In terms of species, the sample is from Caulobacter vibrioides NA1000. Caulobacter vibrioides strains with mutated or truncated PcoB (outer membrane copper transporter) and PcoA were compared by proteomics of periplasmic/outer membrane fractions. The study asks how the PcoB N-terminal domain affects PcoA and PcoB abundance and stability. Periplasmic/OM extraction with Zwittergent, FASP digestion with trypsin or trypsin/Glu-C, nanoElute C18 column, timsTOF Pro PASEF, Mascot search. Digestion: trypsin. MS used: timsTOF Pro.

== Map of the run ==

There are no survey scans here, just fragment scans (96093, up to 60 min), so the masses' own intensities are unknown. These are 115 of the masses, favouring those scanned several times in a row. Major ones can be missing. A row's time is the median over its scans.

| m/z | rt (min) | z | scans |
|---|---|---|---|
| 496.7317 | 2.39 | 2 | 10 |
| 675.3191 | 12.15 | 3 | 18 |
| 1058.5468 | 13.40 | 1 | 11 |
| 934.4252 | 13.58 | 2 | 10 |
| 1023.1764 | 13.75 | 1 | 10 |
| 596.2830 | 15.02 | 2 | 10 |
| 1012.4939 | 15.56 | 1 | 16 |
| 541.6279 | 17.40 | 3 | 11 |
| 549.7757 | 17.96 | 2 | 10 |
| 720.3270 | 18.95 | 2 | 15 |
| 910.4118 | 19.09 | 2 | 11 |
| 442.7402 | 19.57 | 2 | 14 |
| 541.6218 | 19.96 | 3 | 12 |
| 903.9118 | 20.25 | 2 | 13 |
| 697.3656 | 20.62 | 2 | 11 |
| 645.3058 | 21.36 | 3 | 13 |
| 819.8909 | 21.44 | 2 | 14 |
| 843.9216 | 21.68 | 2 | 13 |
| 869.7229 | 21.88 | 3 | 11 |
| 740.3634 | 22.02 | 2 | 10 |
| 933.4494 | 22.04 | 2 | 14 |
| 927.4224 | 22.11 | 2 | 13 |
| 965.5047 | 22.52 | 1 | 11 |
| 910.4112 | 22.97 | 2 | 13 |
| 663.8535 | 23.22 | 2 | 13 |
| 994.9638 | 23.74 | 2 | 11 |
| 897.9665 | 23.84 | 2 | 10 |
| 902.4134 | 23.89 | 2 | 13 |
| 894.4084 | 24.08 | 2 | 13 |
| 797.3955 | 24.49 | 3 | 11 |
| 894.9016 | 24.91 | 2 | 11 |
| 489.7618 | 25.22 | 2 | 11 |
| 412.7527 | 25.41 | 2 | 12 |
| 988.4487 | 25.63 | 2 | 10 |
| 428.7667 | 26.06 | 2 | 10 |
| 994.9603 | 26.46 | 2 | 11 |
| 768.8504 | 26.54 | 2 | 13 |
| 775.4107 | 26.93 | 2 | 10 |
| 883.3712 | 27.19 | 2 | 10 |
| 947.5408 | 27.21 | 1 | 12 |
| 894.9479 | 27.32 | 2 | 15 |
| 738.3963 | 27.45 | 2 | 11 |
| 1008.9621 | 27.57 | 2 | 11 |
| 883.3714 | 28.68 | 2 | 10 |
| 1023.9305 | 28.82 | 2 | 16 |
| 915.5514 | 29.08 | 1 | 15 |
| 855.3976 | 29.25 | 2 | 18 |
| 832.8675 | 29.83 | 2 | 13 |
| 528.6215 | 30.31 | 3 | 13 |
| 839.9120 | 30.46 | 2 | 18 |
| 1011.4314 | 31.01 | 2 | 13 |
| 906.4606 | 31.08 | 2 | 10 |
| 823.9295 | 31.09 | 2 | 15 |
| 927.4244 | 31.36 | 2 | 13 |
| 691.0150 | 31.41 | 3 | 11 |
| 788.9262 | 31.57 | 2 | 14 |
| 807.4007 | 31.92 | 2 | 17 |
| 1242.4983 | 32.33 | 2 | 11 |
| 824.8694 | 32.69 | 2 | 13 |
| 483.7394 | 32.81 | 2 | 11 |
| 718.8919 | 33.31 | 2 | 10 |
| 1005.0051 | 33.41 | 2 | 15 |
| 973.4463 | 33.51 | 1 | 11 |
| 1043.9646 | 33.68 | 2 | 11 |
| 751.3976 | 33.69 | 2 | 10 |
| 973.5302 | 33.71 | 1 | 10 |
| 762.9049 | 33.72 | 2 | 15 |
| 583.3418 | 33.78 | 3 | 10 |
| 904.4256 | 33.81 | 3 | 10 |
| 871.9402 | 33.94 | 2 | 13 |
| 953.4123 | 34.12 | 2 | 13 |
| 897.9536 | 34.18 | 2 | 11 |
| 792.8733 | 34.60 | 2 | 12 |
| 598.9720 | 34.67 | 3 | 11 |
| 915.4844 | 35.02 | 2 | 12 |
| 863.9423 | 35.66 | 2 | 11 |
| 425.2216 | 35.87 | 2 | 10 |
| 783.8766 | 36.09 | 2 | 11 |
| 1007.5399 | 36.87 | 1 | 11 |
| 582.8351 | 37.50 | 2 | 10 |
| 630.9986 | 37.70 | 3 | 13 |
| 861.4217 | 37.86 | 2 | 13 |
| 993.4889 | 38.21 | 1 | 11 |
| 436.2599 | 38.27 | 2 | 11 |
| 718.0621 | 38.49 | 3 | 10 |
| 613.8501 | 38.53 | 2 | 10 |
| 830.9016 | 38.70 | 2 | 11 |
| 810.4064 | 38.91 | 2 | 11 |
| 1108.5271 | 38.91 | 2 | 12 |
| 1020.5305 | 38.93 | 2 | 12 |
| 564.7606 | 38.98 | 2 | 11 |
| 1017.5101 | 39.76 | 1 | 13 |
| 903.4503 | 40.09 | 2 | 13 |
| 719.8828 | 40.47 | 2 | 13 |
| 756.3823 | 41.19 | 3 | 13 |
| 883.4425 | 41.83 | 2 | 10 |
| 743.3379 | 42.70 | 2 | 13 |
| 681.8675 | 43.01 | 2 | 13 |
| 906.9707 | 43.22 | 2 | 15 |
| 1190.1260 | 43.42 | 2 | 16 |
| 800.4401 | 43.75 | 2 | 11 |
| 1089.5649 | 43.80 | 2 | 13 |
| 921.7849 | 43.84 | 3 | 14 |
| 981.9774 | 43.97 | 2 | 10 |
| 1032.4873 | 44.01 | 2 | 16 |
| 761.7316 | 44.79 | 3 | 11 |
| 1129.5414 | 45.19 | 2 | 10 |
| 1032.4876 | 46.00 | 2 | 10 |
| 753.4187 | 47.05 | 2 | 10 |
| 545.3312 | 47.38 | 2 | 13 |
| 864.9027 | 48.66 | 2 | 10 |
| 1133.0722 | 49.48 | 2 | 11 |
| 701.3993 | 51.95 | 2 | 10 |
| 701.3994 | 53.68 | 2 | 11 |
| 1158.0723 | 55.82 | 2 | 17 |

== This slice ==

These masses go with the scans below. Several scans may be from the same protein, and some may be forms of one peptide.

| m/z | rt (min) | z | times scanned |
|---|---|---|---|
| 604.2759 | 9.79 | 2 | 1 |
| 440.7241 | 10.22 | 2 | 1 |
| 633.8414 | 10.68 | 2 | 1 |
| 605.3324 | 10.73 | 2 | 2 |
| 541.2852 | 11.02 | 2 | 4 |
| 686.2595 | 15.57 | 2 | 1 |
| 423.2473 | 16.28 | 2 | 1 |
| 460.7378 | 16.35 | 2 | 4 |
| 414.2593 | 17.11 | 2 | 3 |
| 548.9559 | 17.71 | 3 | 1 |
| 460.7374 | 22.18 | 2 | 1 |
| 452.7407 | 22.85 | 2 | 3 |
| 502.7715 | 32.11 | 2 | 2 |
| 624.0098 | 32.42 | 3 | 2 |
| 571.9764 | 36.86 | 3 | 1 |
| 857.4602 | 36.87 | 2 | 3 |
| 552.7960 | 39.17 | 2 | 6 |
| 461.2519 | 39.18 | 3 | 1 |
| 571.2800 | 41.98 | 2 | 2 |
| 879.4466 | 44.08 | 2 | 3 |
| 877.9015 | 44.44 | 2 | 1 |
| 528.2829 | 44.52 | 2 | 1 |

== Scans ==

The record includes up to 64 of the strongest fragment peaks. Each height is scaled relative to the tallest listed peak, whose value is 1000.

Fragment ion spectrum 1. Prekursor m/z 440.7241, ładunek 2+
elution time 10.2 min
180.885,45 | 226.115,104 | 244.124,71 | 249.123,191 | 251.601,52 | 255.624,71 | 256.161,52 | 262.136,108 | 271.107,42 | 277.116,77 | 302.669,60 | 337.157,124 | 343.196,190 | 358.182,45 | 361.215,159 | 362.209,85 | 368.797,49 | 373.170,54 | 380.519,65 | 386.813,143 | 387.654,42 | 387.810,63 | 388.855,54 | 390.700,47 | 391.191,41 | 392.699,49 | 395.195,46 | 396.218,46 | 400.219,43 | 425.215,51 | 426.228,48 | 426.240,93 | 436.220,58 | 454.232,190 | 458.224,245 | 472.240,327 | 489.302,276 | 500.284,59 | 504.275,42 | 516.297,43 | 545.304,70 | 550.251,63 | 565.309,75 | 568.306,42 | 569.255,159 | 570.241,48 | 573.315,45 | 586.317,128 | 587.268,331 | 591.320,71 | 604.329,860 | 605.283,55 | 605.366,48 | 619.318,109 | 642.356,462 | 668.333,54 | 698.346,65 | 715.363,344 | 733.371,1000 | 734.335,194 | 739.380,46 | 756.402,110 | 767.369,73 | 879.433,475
Call: FEDKVDK, probability 0.99
Protein: DNA-directed RNA polymerase subunit beta (rpoB, B8GZW7)
Interpreted peaks:
y2: 262.136
y4: 489.302
y5: 604.329
y5^2+: 302.669
y6: 733.371
b2: 277.116
b6: 734.335
y3-H2O: 343.196
y5-H2O: 586.317
y6-H2O: 715.363
y6-H2O^2+: 358.182
a2: 249.123
internal-EDK: 373.170
internal-DKVD: 458.224
internal-EDKV: 472.240

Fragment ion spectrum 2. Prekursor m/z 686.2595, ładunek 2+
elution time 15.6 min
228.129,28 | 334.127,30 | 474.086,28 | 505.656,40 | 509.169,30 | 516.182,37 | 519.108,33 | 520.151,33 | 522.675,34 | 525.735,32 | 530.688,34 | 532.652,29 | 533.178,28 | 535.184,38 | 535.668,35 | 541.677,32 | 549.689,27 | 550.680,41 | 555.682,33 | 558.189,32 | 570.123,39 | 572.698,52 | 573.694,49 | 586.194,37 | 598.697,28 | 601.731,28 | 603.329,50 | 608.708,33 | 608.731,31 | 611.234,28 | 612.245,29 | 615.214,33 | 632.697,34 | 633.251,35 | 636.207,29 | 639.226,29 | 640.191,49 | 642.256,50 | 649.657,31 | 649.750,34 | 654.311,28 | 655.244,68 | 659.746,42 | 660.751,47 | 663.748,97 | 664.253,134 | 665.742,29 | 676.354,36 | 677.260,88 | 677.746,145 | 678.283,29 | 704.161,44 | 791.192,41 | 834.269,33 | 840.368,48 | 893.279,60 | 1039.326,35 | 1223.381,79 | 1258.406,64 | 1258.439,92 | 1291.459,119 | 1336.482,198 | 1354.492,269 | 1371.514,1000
Call: no confident match

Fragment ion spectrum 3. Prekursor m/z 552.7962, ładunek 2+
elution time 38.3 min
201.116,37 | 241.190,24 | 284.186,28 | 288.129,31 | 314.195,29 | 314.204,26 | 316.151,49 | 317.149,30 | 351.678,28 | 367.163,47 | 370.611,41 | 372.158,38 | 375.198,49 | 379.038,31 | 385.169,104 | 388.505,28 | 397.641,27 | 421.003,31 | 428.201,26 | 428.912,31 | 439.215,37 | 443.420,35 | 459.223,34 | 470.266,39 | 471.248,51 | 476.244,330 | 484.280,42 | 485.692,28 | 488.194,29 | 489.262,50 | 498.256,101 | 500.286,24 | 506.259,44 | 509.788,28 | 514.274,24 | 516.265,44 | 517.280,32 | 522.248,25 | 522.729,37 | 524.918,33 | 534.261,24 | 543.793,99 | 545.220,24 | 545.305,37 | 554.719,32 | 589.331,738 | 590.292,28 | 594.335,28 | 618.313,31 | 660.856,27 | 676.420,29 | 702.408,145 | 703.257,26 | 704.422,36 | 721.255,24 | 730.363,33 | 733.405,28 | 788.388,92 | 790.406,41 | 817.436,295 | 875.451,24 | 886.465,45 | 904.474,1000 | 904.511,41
Call: SLSDLLTAER, probability 0.99
Protein: Glutamate-1-semialdehyde 2,1-aminomutase (CCNA_03241, A0A0H3CCT4)
Interpreted peaks:
y3: 375.198
y4: 476.244
y5: 589.331
y6: 702.408
y7: 817.436
y8: 904.474
b5: 516.265
y4-NH3: 459.223
y8-H2O: 886.465
y9-H2O^2+: 500.286
b4-H2O: 385.169
b5-H2O: 498.256
p-H2O^2+: 543.793
internal-LSD: 316.151

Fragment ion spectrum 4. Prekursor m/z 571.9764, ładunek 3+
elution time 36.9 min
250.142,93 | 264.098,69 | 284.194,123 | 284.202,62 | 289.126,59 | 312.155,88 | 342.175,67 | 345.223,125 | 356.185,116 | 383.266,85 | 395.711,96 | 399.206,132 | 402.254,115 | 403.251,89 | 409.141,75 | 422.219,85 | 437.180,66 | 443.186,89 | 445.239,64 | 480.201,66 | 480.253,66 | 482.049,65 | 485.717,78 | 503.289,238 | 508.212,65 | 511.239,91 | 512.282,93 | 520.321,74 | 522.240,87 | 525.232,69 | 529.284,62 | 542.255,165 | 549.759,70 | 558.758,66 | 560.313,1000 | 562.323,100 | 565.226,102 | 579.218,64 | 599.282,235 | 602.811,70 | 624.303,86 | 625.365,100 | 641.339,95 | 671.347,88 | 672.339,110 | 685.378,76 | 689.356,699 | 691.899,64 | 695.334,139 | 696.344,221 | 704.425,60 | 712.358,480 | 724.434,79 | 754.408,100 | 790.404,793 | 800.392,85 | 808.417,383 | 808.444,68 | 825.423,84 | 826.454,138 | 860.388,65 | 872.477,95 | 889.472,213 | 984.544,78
Call: AENQVGLIVTEGTGVAR, probability 0.99
Protein: Old yellow enzyme (OYE)-family NADH:flavin oxidoreductase (CCNA_02213, A0A0H3C8H7)
Interpreted peaks:
y3: 345.223
y5: 503.289
y6: 560.313
y7: 689.356
y8: 790.404
y9: 889.472
y9^2+: 445.239
b4: 443.186
b5: 542.255
b6: 599.282
b7: 712.358
y7-H2O: 671.347
y10-H2O: 984.544
b5-NH3: 525.232
b7-NH3: 695.334
b8-NH3: 808.417
internal-GLI: 284.194
internal-NQV: 342.175
internal-VGLI: 383.266

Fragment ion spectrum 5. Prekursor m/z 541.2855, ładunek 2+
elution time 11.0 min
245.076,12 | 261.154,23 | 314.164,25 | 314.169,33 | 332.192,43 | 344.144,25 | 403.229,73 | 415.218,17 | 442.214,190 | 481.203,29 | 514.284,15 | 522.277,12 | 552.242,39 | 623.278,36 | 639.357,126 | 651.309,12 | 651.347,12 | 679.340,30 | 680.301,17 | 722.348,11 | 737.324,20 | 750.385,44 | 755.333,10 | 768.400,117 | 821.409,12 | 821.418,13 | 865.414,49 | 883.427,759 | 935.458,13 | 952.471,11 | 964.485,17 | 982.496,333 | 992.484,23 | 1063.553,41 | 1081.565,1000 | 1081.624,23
Call: VVDEVHAAGGK, probability 0.99
Protein: Old yellow enzyme (OYE)-family NADH:flavin oxidoreductase (CCNA_02213, A0A0H3C8H7)
Interpreted peaks:
y3: 261.154
y4: 332.192
y5: 403.229
y7: 639.357
y8: 768.400
y9: 883.427
y9^2+: 442.214
y10: 982.496
b3: 314.169
b6: 679.340
b7: 750.385
b8: 821.418
b10: 935.458
y9-H2O: 865.414
y10-H2O: 964.485
a6: 651.347
p: 1081.565
internal-DE: 245.076
internal-VDE: 344.144
internal-DEVH: 481.203

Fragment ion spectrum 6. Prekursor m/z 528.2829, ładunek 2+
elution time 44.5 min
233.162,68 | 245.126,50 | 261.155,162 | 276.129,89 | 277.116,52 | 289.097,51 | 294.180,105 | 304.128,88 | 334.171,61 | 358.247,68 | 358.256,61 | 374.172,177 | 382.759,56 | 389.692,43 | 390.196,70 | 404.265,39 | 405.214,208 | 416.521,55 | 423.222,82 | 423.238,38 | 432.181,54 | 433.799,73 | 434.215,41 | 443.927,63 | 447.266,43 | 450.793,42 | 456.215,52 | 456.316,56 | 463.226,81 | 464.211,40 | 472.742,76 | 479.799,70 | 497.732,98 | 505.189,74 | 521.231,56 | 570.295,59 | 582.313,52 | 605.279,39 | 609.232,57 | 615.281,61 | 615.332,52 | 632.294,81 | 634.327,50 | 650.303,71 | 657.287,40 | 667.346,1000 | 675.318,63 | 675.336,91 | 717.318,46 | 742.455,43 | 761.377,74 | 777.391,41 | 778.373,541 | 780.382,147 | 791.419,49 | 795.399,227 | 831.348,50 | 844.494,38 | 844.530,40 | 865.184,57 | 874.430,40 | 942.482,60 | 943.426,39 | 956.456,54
Call: LFQPFEFK, probability 0.99
Protein: Old yellow enzyme (OYE)-family NADH:flavin oxidoreductase (CCNA_02213, A0A0H3C8H7)
Interpreted peaks:
y2: 294.180
y3: 423.222
y4: 570.295
y5: 667.346
y5^2+: 334.171
y6: 795.399
y7: 942.482
b2: 261.155
y3-H2O: 405.214
y5-NH3: 650.303
y6-H2O: 777.391
y6-NH3: 778.373
y6-NH3^2+: 389.692
y7-NH3^2+: 463.226
b5-H2O: 615.332
a2: 233.162
internal-PF: 245.126
internal-FE: 277.116
internal-PFE: 374.172

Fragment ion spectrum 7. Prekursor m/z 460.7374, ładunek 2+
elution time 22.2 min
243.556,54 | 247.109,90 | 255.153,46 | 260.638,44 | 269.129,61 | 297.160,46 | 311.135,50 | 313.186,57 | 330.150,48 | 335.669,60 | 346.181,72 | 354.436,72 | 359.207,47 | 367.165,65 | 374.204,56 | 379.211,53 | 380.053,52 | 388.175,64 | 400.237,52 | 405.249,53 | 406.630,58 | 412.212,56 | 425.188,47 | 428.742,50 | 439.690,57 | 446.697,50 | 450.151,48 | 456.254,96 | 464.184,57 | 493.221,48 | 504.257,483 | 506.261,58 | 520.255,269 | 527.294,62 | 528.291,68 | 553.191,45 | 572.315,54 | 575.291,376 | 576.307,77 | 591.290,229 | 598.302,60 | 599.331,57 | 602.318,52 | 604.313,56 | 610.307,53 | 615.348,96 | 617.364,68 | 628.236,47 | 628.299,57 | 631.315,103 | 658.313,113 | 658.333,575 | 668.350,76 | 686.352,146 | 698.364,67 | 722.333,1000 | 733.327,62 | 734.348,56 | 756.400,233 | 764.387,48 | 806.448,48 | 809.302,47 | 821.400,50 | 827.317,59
Call: VVMAPM[Oxidation]TR, probability 0.50 or VVM[Oxidation]APMTR, probability 0.40
The peaks do not settle the modification site.
Protein: Old yellow enzyme (OYE)-family NADH:flavin oxidoreductase (CCNA_02213, A0A0H3C8H7)
Interpreted peaks (first sequence):
y4: 520.255
y5: 591.290
y6: 722.333
y7: 821.400
y4-CH4SO: 456.254
y5-CH4SO: 527.294
y6-CH4SO: 658.333
p-CH4SO^2+: 428.742

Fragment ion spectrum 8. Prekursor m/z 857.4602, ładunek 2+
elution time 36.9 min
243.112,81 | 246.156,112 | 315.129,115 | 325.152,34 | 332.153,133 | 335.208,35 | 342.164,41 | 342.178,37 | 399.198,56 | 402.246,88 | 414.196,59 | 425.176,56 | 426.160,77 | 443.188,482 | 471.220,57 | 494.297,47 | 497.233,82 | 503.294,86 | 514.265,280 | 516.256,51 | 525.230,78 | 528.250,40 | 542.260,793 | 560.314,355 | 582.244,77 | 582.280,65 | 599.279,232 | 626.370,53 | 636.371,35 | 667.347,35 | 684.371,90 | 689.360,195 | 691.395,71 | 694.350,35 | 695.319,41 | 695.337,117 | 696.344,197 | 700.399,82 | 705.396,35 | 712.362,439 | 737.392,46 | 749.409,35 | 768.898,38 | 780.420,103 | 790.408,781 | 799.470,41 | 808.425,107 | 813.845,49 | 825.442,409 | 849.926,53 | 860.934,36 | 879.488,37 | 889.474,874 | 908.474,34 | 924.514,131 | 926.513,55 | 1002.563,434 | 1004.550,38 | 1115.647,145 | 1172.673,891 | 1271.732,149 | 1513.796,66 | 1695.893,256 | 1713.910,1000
Same neutral mass as scan 4, in a different charge state and at about the same time. Shared peaks include that scan's b5, b6, b7, y5, y6, y7, y8 and y9.
Call: AENQVGLIVTEGTGVAR, probability 0.99
Protein: Old yellow enzyme (OYE)-family NADH:flavin oxidoreductase (CCNA_02213, A0A0H3C8H7)
Interpreted peaks:
y2: 246.156
y4: 402.246
y5: 503.294
y6: 560.314
y7: 689.360
y8: 790.408
y9: 889.474
y10: 1002.563
y11: 1115.647
y12: 1172.673
y13: 1271.732
y13^2+: 636.371
y14^2+: 700.399
b3: 315.129
b4: 443.188
b5: 542.260
b6: 599.279
b7: 712.362
b8: 825.442
b9: 924.514
y14-H2O^2+: 691.395
b4-H2O: 425.176
b4-NH3: 426.160
b5-NH3: 525.230
b6-NH3: 582.244
b7-H2O: 694.350
b7-NH3: 695.337
b8-NH3: 808.425
a5: 514.265
a7: 684.371
p: 1713.910
internal-NQV: 342.178
internal-NQVG: 399.198
internal-ENQV: 471.220

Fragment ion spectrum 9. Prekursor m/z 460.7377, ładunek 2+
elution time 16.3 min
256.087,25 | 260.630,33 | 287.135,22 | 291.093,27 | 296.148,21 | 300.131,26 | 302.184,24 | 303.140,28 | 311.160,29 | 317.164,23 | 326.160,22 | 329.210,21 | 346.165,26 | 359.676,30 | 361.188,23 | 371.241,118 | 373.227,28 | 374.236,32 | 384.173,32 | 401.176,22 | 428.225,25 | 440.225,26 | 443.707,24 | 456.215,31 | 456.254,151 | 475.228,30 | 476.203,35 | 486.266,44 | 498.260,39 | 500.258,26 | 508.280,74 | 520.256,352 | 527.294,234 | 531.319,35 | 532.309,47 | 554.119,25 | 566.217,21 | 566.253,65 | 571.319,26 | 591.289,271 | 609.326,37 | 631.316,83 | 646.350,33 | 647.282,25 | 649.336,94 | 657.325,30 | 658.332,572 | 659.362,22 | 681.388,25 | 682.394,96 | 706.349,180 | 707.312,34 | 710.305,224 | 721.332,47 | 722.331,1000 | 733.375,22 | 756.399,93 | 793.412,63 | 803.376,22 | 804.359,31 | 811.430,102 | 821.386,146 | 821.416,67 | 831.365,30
Call: VVMAPM[Oxidation]TR, probability 0.95
Protein: Old yellow enzyme (OYE)-family NADH:flavin oxidoreductase (CCNA_02213, A0A0H3C8H7)
Interpreted peaks:
y4: 520.256
y4^2+: 260.630
y5: 591.289
y5^2+: 296.148
y6: 722.331
y4-CH4SO: 456.254
y5-CH4SO: 527.294
y6-CH4SO: 658.332
a3: 302.184

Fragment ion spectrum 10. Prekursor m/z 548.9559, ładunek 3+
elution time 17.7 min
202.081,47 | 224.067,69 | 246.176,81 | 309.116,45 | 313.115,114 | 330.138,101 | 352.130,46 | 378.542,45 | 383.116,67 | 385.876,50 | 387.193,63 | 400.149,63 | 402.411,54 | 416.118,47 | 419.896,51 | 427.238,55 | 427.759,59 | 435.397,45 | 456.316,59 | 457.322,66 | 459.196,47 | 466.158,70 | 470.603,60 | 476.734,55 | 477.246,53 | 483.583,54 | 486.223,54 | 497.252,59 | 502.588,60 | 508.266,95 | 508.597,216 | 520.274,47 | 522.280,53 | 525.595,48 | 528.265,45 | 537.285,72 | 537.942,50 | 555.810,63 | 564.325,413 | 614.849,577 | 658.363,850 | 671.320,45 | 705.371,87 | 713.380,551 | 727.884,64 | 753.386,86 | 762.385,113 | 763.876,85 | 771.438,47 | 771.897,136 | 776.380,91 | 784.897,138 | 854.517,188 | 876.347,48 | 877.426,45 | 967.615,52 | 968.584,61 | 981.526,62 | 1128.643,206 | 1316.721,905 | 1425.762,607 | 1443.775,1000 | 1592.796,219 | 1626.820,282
Call: SNQSTC[Carbamidomethyl]INQRPLVK, probability 0.99
Protein: DNA-directed RNA polymerase subunit beta (rpoB, B8GZW7)
Interpreted peaks:
y4: 456.316
y7: 854.517
y7^2+: 427.759
y8: 967.615
y9^2+: 564.325
y10^2+: 614.849
y11^2+: 658.363
y12: 1443.775
b2: 202.081
b3: 330.138
y9-NH3^2+: 555.810
y12-H2O: 1425.762
y12-H2O^2+: 713.380
b3-NH3: 313.115
b4-NH3: 400.149

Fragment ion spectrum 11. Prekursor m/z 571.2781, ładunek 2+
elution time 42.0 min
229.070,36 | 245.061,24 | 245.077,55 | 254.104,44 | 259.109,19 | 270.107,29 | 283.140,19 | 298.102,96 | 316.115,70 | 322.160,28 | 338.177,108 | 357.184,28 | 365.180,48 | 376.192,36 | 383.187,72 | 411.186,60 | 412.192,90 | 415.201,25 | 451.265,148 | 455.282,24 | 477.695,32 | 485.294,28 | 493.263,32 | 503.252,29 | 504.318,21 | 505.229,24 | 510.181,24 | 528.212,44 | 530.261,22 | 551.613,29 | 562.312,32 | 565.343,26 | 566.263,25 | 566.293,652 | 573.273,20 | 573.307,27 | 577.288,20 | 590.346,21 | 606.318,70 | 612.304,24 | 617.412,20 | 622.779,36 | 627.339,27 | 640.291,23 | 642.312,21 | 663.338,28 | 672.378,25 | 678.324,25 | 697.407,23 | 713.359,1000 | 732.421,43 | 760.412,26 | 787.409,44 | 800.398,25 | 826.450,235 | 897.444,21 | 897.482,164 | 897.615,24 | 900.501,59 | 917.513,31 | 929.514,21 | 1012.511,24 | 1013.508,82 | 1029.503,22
Call: EDALFDIYR, probability 0.99
Protein: DNA-directed RNA polymerase subunit beta (rpoB, B8GZW7)
Interpreted peaks:
y2: 338.177
y3: 451.265
y4: 566.293
y5: 713.359
y5^2+: 357.184
y6: 826.450
y7: 897.482
y8: 1012.511
b2: 245.077
b3: 316.115
b3-H2O: 298.102
b4-H2O: 411.186

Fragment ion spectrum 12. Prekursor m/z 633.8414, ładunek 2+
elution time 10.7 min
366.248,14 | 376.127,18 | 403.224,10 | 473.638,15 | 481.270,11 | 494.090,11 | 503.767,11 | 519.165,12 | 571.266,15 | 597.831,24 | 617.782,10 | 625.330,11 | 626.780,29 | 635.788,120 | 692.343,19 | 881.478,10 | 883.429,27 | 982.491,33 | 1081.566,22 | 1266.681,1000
Call: K[Carbamidomethyl]VVDEVHAAGGK, probability 0.35 or other, probability 0.65
Protein: Old yellow enzyme (OYE)-family NADH:flavin oxidoreductase (CCNA_02213, A0A0H3C8H7), if the peptide is right
Interpreted peaks:
y5: 403.224
y9: 883.429
y10: 982.491
y11: 1081.566
b9^2+: 503.767
b3-H2O: 366.248
b4-H2O: 481.270
p-NH3^2+: 625.330
p: 1266.681

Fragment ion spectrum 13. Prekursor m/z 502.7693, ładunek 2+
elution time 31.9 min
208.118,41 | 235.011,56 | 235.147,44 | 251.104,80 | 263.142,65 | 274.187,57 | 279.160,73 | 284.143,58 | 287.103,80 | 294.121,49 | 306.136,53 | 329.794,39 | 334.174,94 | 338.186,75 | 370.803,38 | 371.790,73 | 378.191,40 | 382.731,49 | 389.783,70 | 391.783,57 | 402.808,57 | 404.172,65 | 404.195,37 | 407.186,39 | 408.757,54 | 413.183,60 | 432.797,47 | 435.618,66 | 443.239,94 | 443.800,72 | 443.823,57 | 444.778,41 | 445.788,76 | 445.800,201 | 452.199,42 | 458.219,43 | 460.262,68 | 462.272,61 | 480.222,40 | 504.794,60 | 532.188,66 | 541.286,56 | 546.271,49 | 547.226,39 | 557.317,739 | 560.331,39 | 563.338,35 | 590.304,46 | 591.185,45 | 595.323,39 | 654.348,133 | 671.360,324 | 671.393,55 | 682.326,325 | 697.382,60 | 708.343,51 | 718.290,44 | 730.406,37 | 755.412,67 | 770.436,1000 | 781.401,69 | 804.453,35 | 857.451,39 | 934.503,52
Call: AYVNPWVR, probability 0.99
Protein: Heme chaperone-apocytochrome heme-lyase (CCNA_02848, A0A0H3CBM0)
Interpreted peaks:
y2: 274.187
y3: 460.262
y4: 557.317
y4^2+: 279.160
y5: 671.360
y6: 770.436
b3: 334.174
y3-NH3: 443.239
y5-NH3: 654.348

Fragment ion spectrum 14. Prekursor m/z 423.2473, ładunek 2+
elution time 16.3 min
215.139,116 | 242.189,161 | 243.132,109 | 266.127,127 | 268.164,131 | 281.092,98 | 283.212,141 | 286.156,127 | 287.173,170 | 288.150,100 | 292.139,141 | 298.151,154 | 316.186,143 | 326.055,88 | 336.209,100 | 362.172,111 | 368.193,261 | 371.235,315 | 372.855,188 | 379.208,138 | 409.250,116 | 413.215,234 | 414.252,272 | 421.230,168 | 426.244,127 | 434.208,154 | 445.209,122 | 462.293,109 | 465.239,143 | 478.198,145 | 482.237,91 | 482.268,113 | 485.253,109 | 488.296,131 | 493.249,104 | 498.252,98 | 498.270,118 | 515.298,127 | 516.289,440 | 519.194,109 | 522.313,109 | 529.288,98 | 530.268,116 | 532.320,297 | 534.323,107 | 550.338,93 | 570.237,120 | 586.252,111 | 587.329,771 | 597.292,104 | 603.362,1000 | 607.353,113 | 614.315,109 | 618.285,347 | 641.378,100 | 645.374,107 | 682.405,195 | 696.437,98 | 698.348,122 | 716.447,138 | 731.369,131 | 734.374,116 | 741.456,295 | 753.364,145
Call: ELAAWKK, probability 0.85 or other, probability 0.15
Protein: Old yellow enzyme (OYE)-family NADH:flavin oxidoreductase (CCNA_02213, A0A0H3C8H7)
Interpreted peaks:
y4: 532.320
y5: 603.362
y6: 716.447
b2: 243.132
y4-NH3: 515.298
a2: 215.139

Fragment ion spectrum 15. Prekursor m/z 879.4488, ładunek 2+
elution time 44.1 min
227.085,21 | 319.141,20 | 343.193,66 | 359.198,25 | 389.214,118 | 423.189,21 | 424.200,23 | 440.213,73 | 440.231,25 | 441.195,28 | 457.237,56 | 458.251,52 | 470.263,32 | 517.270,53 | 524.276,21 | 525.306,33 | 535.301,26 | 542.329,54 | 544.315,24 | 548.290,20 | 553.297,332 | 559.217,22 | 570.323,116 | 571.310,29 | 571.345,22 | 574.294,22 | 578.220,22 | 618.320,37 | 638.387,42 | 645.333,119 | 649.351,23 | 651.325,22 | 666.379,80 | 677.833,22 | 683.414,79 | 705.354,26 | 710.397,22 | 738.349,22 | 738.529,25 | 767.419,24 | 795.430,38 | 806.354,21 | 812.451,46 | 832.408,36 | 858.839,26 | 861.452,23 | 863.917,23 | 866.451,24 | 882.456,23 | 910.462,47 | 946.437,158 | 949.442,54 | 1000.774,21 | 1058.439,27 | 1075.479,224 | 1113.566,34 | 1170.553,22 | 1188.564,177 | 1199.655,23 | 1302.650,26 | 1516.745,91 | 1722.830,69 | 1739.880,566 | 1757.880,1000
Call: QITNLLEDWQQGGQK, probability 0.99
Protein: DNA-directed RNA polymerase subunit beta (rpoB, B8GZW7)
Interpreted peaks:
y4: 389.214
y5: 517.270
y6: 645.333
y8: 946.437
y9: 1075.479
y10: 1188.564
y11^2+: 651.325
y13: 1516.745
b3: 343.193
b4: 457.237
b5: 570.323
b6: 683.414
b7: 812.451
b9: 1113.566
y9-NH3: 1058.439
y10-H2O: 1170.553
b4-NH3: 440.213
b5-NH3: 553.297
b6-NH3: 666.379
b7-NH3: 795.430
b8-NH3: 910.462
a5: 542.329
p: 1757.880
internal-NLLE: 470.263
internal-EDWQ: 559.217

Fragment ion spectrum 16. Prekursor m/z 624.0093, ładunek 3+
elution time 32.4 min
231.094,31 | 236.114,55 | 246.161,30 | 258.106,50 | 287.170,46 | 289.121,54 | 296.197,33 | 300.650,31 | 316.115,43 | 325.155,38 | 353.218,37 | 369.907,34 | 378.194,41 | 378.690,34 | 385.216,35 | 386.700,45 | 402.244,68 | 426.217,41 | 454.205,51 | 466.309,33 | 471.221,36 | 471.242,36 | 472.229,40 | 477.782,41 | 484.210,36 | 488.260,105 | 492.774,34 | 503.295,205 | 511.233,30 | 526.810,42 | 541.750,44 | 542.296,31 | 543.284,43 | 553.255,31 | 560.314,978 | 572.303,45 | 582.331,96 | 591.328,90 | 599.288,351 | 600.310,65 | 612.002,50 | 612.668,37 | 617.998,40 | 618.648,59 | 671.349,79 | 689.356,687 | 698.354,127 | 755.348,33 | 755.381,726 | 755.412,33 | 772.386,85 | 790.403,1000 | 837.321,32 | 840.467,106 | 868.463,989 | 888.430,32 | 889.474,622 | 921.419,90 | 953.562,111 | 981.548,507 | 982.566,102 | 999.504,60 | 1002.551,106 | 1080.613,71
Relative to scan 4, this peptide measures about 156.10 Da heavier. The peaks in common include that scan's y5, y6, y7, y8 and y9. Moved by the same mass: scan 4's b4 to 599.288 (b5 here), b5 to 698.354 (b6 here), b6 to 755.381 (b7 here), b7 to 868.463 (b8 here).
Call: RAENQVGLIVTEGTGVAR, probability 0.99
Protein: Old yellow enzyme (OYE)-family NADH:flavin oxidoreductase (CCNA_02213, A0A0H3C8H7)
Interpreted peaks:
y2: 246.161
y4: 402.244
y5: 503.295
y6: 560.314
y7: 689.356
y8: 790.403
y9: 889.474
y10: 1002.551
b5: 599.288
b6: 698.354
b7: 755.381
b7^2+: 378.194
b8: 868.463
b9: 981.548
b10: 1080.613
b11^2+: 591.328
y4-NH3: 385.216
y6-H2O: 542.296
y6-NH3: 543.284
y7-H2O: 671.349
y8-H2O: 772.386
y8-H2O^2+: 386.700
y10-H2O^2+: 492.774
b4-NH3: 454.205
b8-NH3^2+: 426.217
b11-H2O^2+: 582.331
a8: 840.467
p-H2O^3+: 617.998
internal-ENQV: 471.221

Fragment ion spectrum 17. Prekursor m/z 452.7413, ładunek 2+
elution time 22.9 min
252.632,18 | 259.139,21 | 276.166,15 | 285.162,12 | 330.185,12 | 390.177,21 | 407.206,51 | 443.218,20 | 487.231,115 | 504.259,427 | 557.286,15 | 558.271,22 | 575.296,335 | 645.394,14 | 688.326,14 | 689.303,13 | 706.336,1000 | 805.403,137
Against scan 9, this peptide measures about 15.99 Da lighter. Shifted by that mass, divided by the ion's charge: scan 9's y4 to 504.259, y4^2+ to 252.632, y5 to 575.296, y6 to 706.336.
Call: VVMAPMTR, probability 0.99
Protein: Old yellow enzyme (OYE)-family NADH:flavin oxidoreductase (CCNA_02213, A0A0H3C8H7)
Interpreted peaks:
y2: 276.166
y3: 407.206
y4: 504.259
y4^2+: 252.632
y5: 575.296
y6: 706.336
y7: 805.403
b3: 330.185
y2-NH3: 259.139
y3-NH3: 390.177
y4-NH3: 487.231
y5-H2O: 557.286
y5-NH3: 558.271
y6-H2O: 688.326
y6-NH3: 689.303

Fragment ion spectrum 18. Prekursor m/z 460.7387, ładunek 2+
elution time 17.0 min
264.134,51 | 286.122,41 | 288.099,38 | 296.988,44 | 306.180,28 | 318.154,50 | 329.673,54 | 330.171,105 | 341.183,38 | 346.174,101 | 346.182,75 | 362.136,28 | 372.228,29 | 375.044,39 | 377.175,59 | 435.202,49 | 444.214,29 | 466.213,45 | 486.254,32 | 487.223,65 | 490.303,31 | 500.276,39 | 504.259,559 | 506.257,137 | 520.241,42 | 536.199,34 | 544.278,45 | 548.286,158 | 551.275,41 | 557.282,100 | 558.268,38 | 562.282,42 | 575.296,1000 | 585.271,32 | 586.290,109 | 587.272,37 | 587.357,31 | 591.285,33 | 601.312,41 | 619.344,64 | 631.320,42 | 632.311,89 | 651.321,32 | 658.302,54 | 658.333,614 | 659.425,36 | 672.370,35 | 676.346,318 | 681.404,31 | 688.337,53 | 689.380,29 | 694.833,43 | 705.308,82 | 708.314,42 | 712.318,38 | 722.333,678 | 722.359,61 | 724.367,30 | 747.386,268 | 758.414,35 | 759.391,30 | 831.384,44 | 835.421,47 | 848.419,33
Compared with scan 17, the neutral mass is about 15.99 Da heavier. The peaks in common include scan 17's y4 and y5. Moved by the same mass: that scan's b3 to 346.182, y6 to 722.333.
Call: VVM[Oxidation]APMTR, probability 0.90
Protein: Old yellow enzyme (OYE)-family NADH:flavin oxidoreductase (CCNA_02213, A0A0H3C8H7)
Interpreted peaks:
y4: 504.259
y5: 575.296
y6: 722.333
b3: 346.182
y4-H2O: 486.254
y5-H2O: 557.282
y5-NH3: 558.268
y6-CH4SO: 658.333
y6-NH3: 705.308

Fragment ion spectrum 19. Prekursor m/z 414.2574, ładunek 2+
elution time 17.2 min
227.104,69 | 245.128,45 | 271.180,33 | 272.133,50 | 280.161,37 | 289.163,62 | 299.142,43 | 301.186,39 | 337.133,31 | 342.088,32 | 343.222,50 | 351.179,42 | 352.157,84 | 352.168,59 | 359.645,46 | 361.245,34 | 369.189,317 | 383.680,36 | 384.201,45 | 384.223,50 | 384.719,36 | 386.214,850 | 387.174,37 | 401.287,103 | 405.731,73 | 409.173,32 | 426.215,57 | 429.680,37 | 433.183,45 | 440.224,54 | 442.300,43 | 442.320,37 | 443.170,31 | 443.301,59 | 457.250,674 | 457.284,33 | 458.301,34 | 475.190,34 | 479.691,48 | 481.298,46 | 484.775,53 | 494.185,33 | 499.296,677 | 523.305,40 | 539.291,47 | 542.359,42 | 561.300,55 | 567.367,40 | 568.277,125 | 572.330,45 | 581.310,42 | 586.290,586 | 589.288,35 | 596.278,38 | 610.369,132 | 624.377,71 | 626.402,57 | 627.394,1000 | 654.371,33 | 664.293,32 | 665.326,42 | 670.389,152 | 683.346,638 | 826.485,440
Call: SLKLPNR, probability 0.98
Protein: Old yellow enzyme (OYE)-family NADH:flavin oxidoreductase (CCNA_02213, A0A0H3C8H7)
Interpreted peaks:
y2: 289.163
y3: 386.214
y4: 499.296
y5: 627.394
b4: 442.300
y2-NH3: 272.133
y3-NH3: 369.189
y5-NH3: 610.369

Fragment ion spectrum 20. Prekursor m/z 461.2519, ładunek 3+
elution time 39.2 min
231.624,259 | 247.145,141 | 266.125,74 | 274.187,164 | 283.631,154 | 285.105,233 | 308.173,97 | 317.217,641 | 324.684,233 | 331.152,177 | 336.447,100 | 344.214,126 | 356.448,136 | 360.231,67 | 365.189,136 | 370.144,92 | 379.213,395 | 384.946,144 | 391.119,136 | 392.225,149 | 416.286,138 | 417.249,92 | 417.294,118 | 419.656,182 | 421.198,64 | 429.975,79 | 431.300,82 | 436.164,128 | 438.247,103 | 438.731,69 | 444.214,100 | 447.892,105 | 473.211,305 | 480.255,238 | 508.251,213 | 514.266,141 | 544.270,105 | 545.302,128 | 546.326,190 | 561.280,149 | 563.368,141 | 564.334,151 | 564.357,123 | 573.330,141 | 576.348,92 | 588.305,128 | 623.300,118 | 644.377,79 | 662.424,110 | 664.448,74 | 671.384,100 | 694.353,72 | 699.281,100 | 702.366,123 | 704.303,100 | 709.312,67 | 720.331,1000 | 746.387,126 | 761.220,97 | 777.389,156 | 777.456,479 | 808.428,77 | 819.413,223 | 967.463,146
Call: AHGLEPDVFVLGK, probability 0.99
Protein: Glutamate-1-semialdehyde 2,1-aminomutase (CCNA_03241, A0A0H3CCT4)
Interpreted peaks:
y3: 317.217
y4: 416.286
y6: 662.424
y7: 777.456
b3: 266.125
b4: 379.213
b5: 508.251
b7: 720.331
b8: 819.413
y5-NH3: 546.326
a5: 480.255
internal-HGL: 308.173
internal-FVL: 360.231
internal-FVLG: 417.249

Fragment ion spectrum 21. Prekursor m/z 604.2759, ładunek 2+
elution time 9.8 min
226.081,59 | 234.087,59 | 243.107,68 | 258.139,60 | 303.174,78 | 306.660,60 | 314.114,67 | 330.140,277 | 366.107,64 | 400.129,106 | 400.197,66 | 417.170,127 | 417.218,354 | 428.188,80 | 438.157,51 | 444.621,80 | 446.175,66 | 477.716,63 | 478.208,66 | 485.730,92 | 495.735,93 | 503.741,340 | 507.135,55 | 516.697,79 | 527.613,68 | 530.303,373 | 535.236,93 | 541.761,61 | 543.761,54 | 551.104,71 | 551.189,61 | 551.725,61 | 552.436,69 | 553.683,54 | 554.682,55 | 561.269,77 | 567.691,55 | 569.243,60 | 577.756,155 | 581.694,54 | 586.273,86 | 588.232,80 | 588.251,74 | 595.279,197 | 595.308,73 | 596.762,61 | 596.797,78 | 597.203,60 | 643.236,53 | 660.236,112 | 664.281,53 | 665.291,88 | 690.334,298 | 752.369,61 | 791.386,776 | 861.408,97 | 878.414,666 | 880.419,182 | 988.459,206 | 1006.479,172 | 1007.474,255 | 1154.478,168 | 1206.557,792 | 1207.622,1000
Compared with scan 10, this peptide measures about 437.31 Da lighter. The peaks in common include scan 10's b3. Moved by the same mass: scan 10's y7 to 417.218 (y3 here), y8 to 530.303 (y4 here), y12 to 1006.479 (y8 here).
Call: SNQSTC[Carbamidomethyl]INQR, probability 0.99
Protein: DNA-directed RNA polymerase subunit beta (rpoB, B8GZW7)
Interpreted peaks:
y2: 303.174
y3: 417.218
y4: 530.303
y5: 690.334
y6: 791.386
y7: 878.414
y8: 1006.479
y8^2+: 503.741
b3: 330.140
b4: 417.170
y3-NH3: 400.197
y8-H2O: 988.459
b6-H2O: 660.236
p-H2O^2+: 595.279
internal-NQ: 243.107

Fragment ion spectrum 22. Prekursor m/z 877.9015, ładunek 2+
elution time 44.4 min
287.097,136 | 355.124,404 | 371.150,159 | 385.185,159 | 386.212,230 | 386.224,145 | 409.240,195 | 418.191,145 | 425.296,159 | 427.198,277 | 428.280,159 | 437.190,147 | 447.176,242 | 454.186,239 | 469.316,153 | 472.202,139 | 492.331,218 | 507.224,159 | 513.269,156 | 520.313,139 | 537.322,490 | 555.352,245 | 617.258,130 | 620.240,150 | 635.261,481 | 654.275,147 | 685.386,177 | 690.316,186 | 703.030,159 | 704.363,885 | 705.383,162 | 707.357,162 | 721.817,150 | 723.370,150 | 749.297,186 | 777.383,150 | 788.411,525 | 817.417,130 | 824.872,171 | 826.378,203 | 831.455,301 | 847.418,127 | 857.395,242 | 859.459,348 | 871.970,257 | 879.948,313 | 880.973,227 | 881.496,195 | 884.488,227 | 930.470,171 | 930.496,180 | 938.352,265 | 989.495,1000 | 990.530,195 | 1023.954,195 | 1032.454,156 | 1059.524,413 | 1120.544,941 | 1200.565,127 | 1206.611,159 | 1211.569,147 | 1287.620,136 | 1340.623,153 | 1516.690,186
Call: EQDVYMGDIPLMTDK, probability 0.90
Protein: DNA-directed RNA polymerase subunit beta (rpoB, B8GZW7)
Interpreted peaks:
y6: 704.363
y9: 989.495
y10: 1120.544
b4: 472.202
b5: 635.261
b8: 938.352
b3-H2O: 355.124
b5-H2O: 617.258

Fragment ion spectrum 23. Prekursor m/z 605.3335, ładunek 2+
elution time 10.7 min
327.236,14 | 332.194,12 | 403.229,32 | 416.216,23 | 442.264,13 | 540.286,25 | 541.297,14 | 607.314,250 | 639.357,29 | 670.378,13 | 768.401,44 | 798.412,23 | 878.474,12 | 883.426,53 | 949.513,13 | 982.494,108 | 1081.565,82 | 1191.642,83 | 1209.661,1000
Relative to scan 5, this peptide measures about 128.10 Da heavier. Recurring here: that scan's y4, y5, y7, y8, y9 and y10. Shifted by that mass: that scan's b3 to 442.264 (b4 here), b7 to 878.474 (b8 here), b8 to 949.513 (b9 here).
Call: KVVDEVHAAGGK, probability 0.99
Protein: Old yellow enzyme (OYE)-family NADH:flavin oxidoreductase (CCNA_02213, A0A0H3C8H7)
Interpreted peaks:
y4: 332.194
y5: 403.229
y6: 540.286
y7: 639.357
y8: 768.401
y9: 883.426
y10: 982.494
y11: 1081.565
b3: 327.236
b4: 442.264
b6: 670.378
b8: 878.474
b9: 949.513
p: 1209.661

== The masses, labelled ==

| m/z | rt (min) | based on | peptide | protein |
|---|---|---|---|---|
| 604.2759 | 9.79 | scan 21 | SNQSTC[Carbamidomethyl]INQR | rpoB |
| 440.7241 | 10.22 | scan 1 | FEDKVDK | rpoB |
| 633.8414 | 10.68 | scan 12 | K[Carbamidomethyl]VVDEVHAAGGK (only a guess) | Old yellow enzyme (OYE)-family NADH:flavin oxidoreductase (A0A0H3C8H7), if the peptide is right |
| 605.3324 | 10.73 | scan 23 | KVVDEVHAAGGK | Old yellow enzyme (OYE)-family NADH:flavin oxidoreductase (A0A0H3C8H7) |
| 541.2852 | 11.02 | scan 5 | VVDEVHAAGGK | Old yellow enzyme (OYE)-family NADH:flavin oxidoreductase (A0A0H3C8H7) |
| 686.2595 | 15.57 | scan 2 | not assigned | - |
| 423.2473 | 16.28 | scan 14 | ELAAWKK | Old yellow enzyme (OYE)-family NADH:flavin oxidoreductase (A0A0H3C8H7) |
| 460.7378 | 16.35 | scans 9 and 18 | VVMAPM[Oxidation]TR | Old yellow enzyme (OYE)-family NADH:flavin oxidoreductase (A0A0H3C8H7) |
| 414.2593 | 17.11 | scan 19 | SLKLPNR | Old yellow enzyme (OYE)-family NADH:flavin oxidoreductase (A0A0H3C8H7) |
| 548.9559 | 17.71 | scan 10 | SNQSTC[Carbamidomethyl]INQRPLVK | rpoB |
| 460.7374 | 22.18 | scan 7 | VVMAPM[Oxidation]TR (site uncertain) | Old yellow enzyme (OYE)-family NADH:flavin oxidoreductase (A0A0H3C8H7) |
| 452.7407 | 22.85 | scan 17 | VVMAPMTR | Old yellow enzyme (OYE)-family NADH:flavin oxidoreductase (A0A0H3C8H7) |
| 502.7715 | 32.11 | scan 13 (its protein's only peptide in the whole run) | AYVNPWVR | Heme chaperone-apocytochrome heme-lyase (A0A0H3CBM0) (rests on one peptide) |
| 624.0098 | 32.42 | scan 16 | RAENQVGLIVTEGTGVAR | Old yellow enzyme (OYE)-family NADH:flavin oxidoreductase (A0A0H3C8H7) |
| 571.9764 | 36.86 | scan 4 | AENQVGLIVTEGTGVAR | Old yellow enzyme (OYE)-family NADH:flavin oxidoreductase (A0A0H3C8H7) |
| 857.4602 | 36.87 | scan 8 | AENQVGLIVTEGTGVAR | Old yellow enzyme (OYE)-family NADH:flavin oxidoreductase (A0A0H3C8H7) |
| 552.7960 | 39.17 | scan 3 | SLSDLLTAER | Glutamate-1-semialdehyde 2,1-aminomutase (A0A0H3CCT4) |
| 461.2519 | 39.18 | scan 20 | AHGLEPDVFVLGK | Glutamate-1-semialdehyde 2,1-aminomutase (A0A0H3CCT4) |
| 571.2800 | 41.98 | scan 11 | EDALFDIYR | rpoB |
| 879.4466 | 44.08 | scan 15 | QITNLLEDWQQGGQK | rpoB |
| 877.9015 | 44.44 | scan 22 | EQDVYMGDIPLMTDK | rpoB |
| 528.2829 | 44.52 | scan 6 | LFQPFEFK | Old yellow enzyme (OYE)-family NADH:flavin oxidoreductase (A0A0H3C8H7) |

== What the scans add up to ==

- Scans 1, 10, 11, 15, 21 and 22: 6 peptides of DNA-directed RNA polymerase subunit beta (rpoB, B8GZW7). These scans cover residues 125-139, 368-376, 765-778, 1047-1053 and 1145-1159 of its 1356 residues.
- Scans 3 and 20: 2 peptides of Glutamate-1-semialdehyde 2,1-aminomutase (CCNA_03241, A0A0H3CCT4). These scans cover residues 24-33 and 286-298 of its 466 residues.
- Scans 4, 5, 6, 7, 8, 9, 14, 16, 17, 18, 19 and 23: 8 peptides of Old yellow enzyme (OYE)-family NADH:flavin oxidoreductase (CCNA_02213, A0A0H3C8H7). These scans cover residues 6-28, 47-64 and 81-98 of its 363 residues. Scan 12 may belong here too.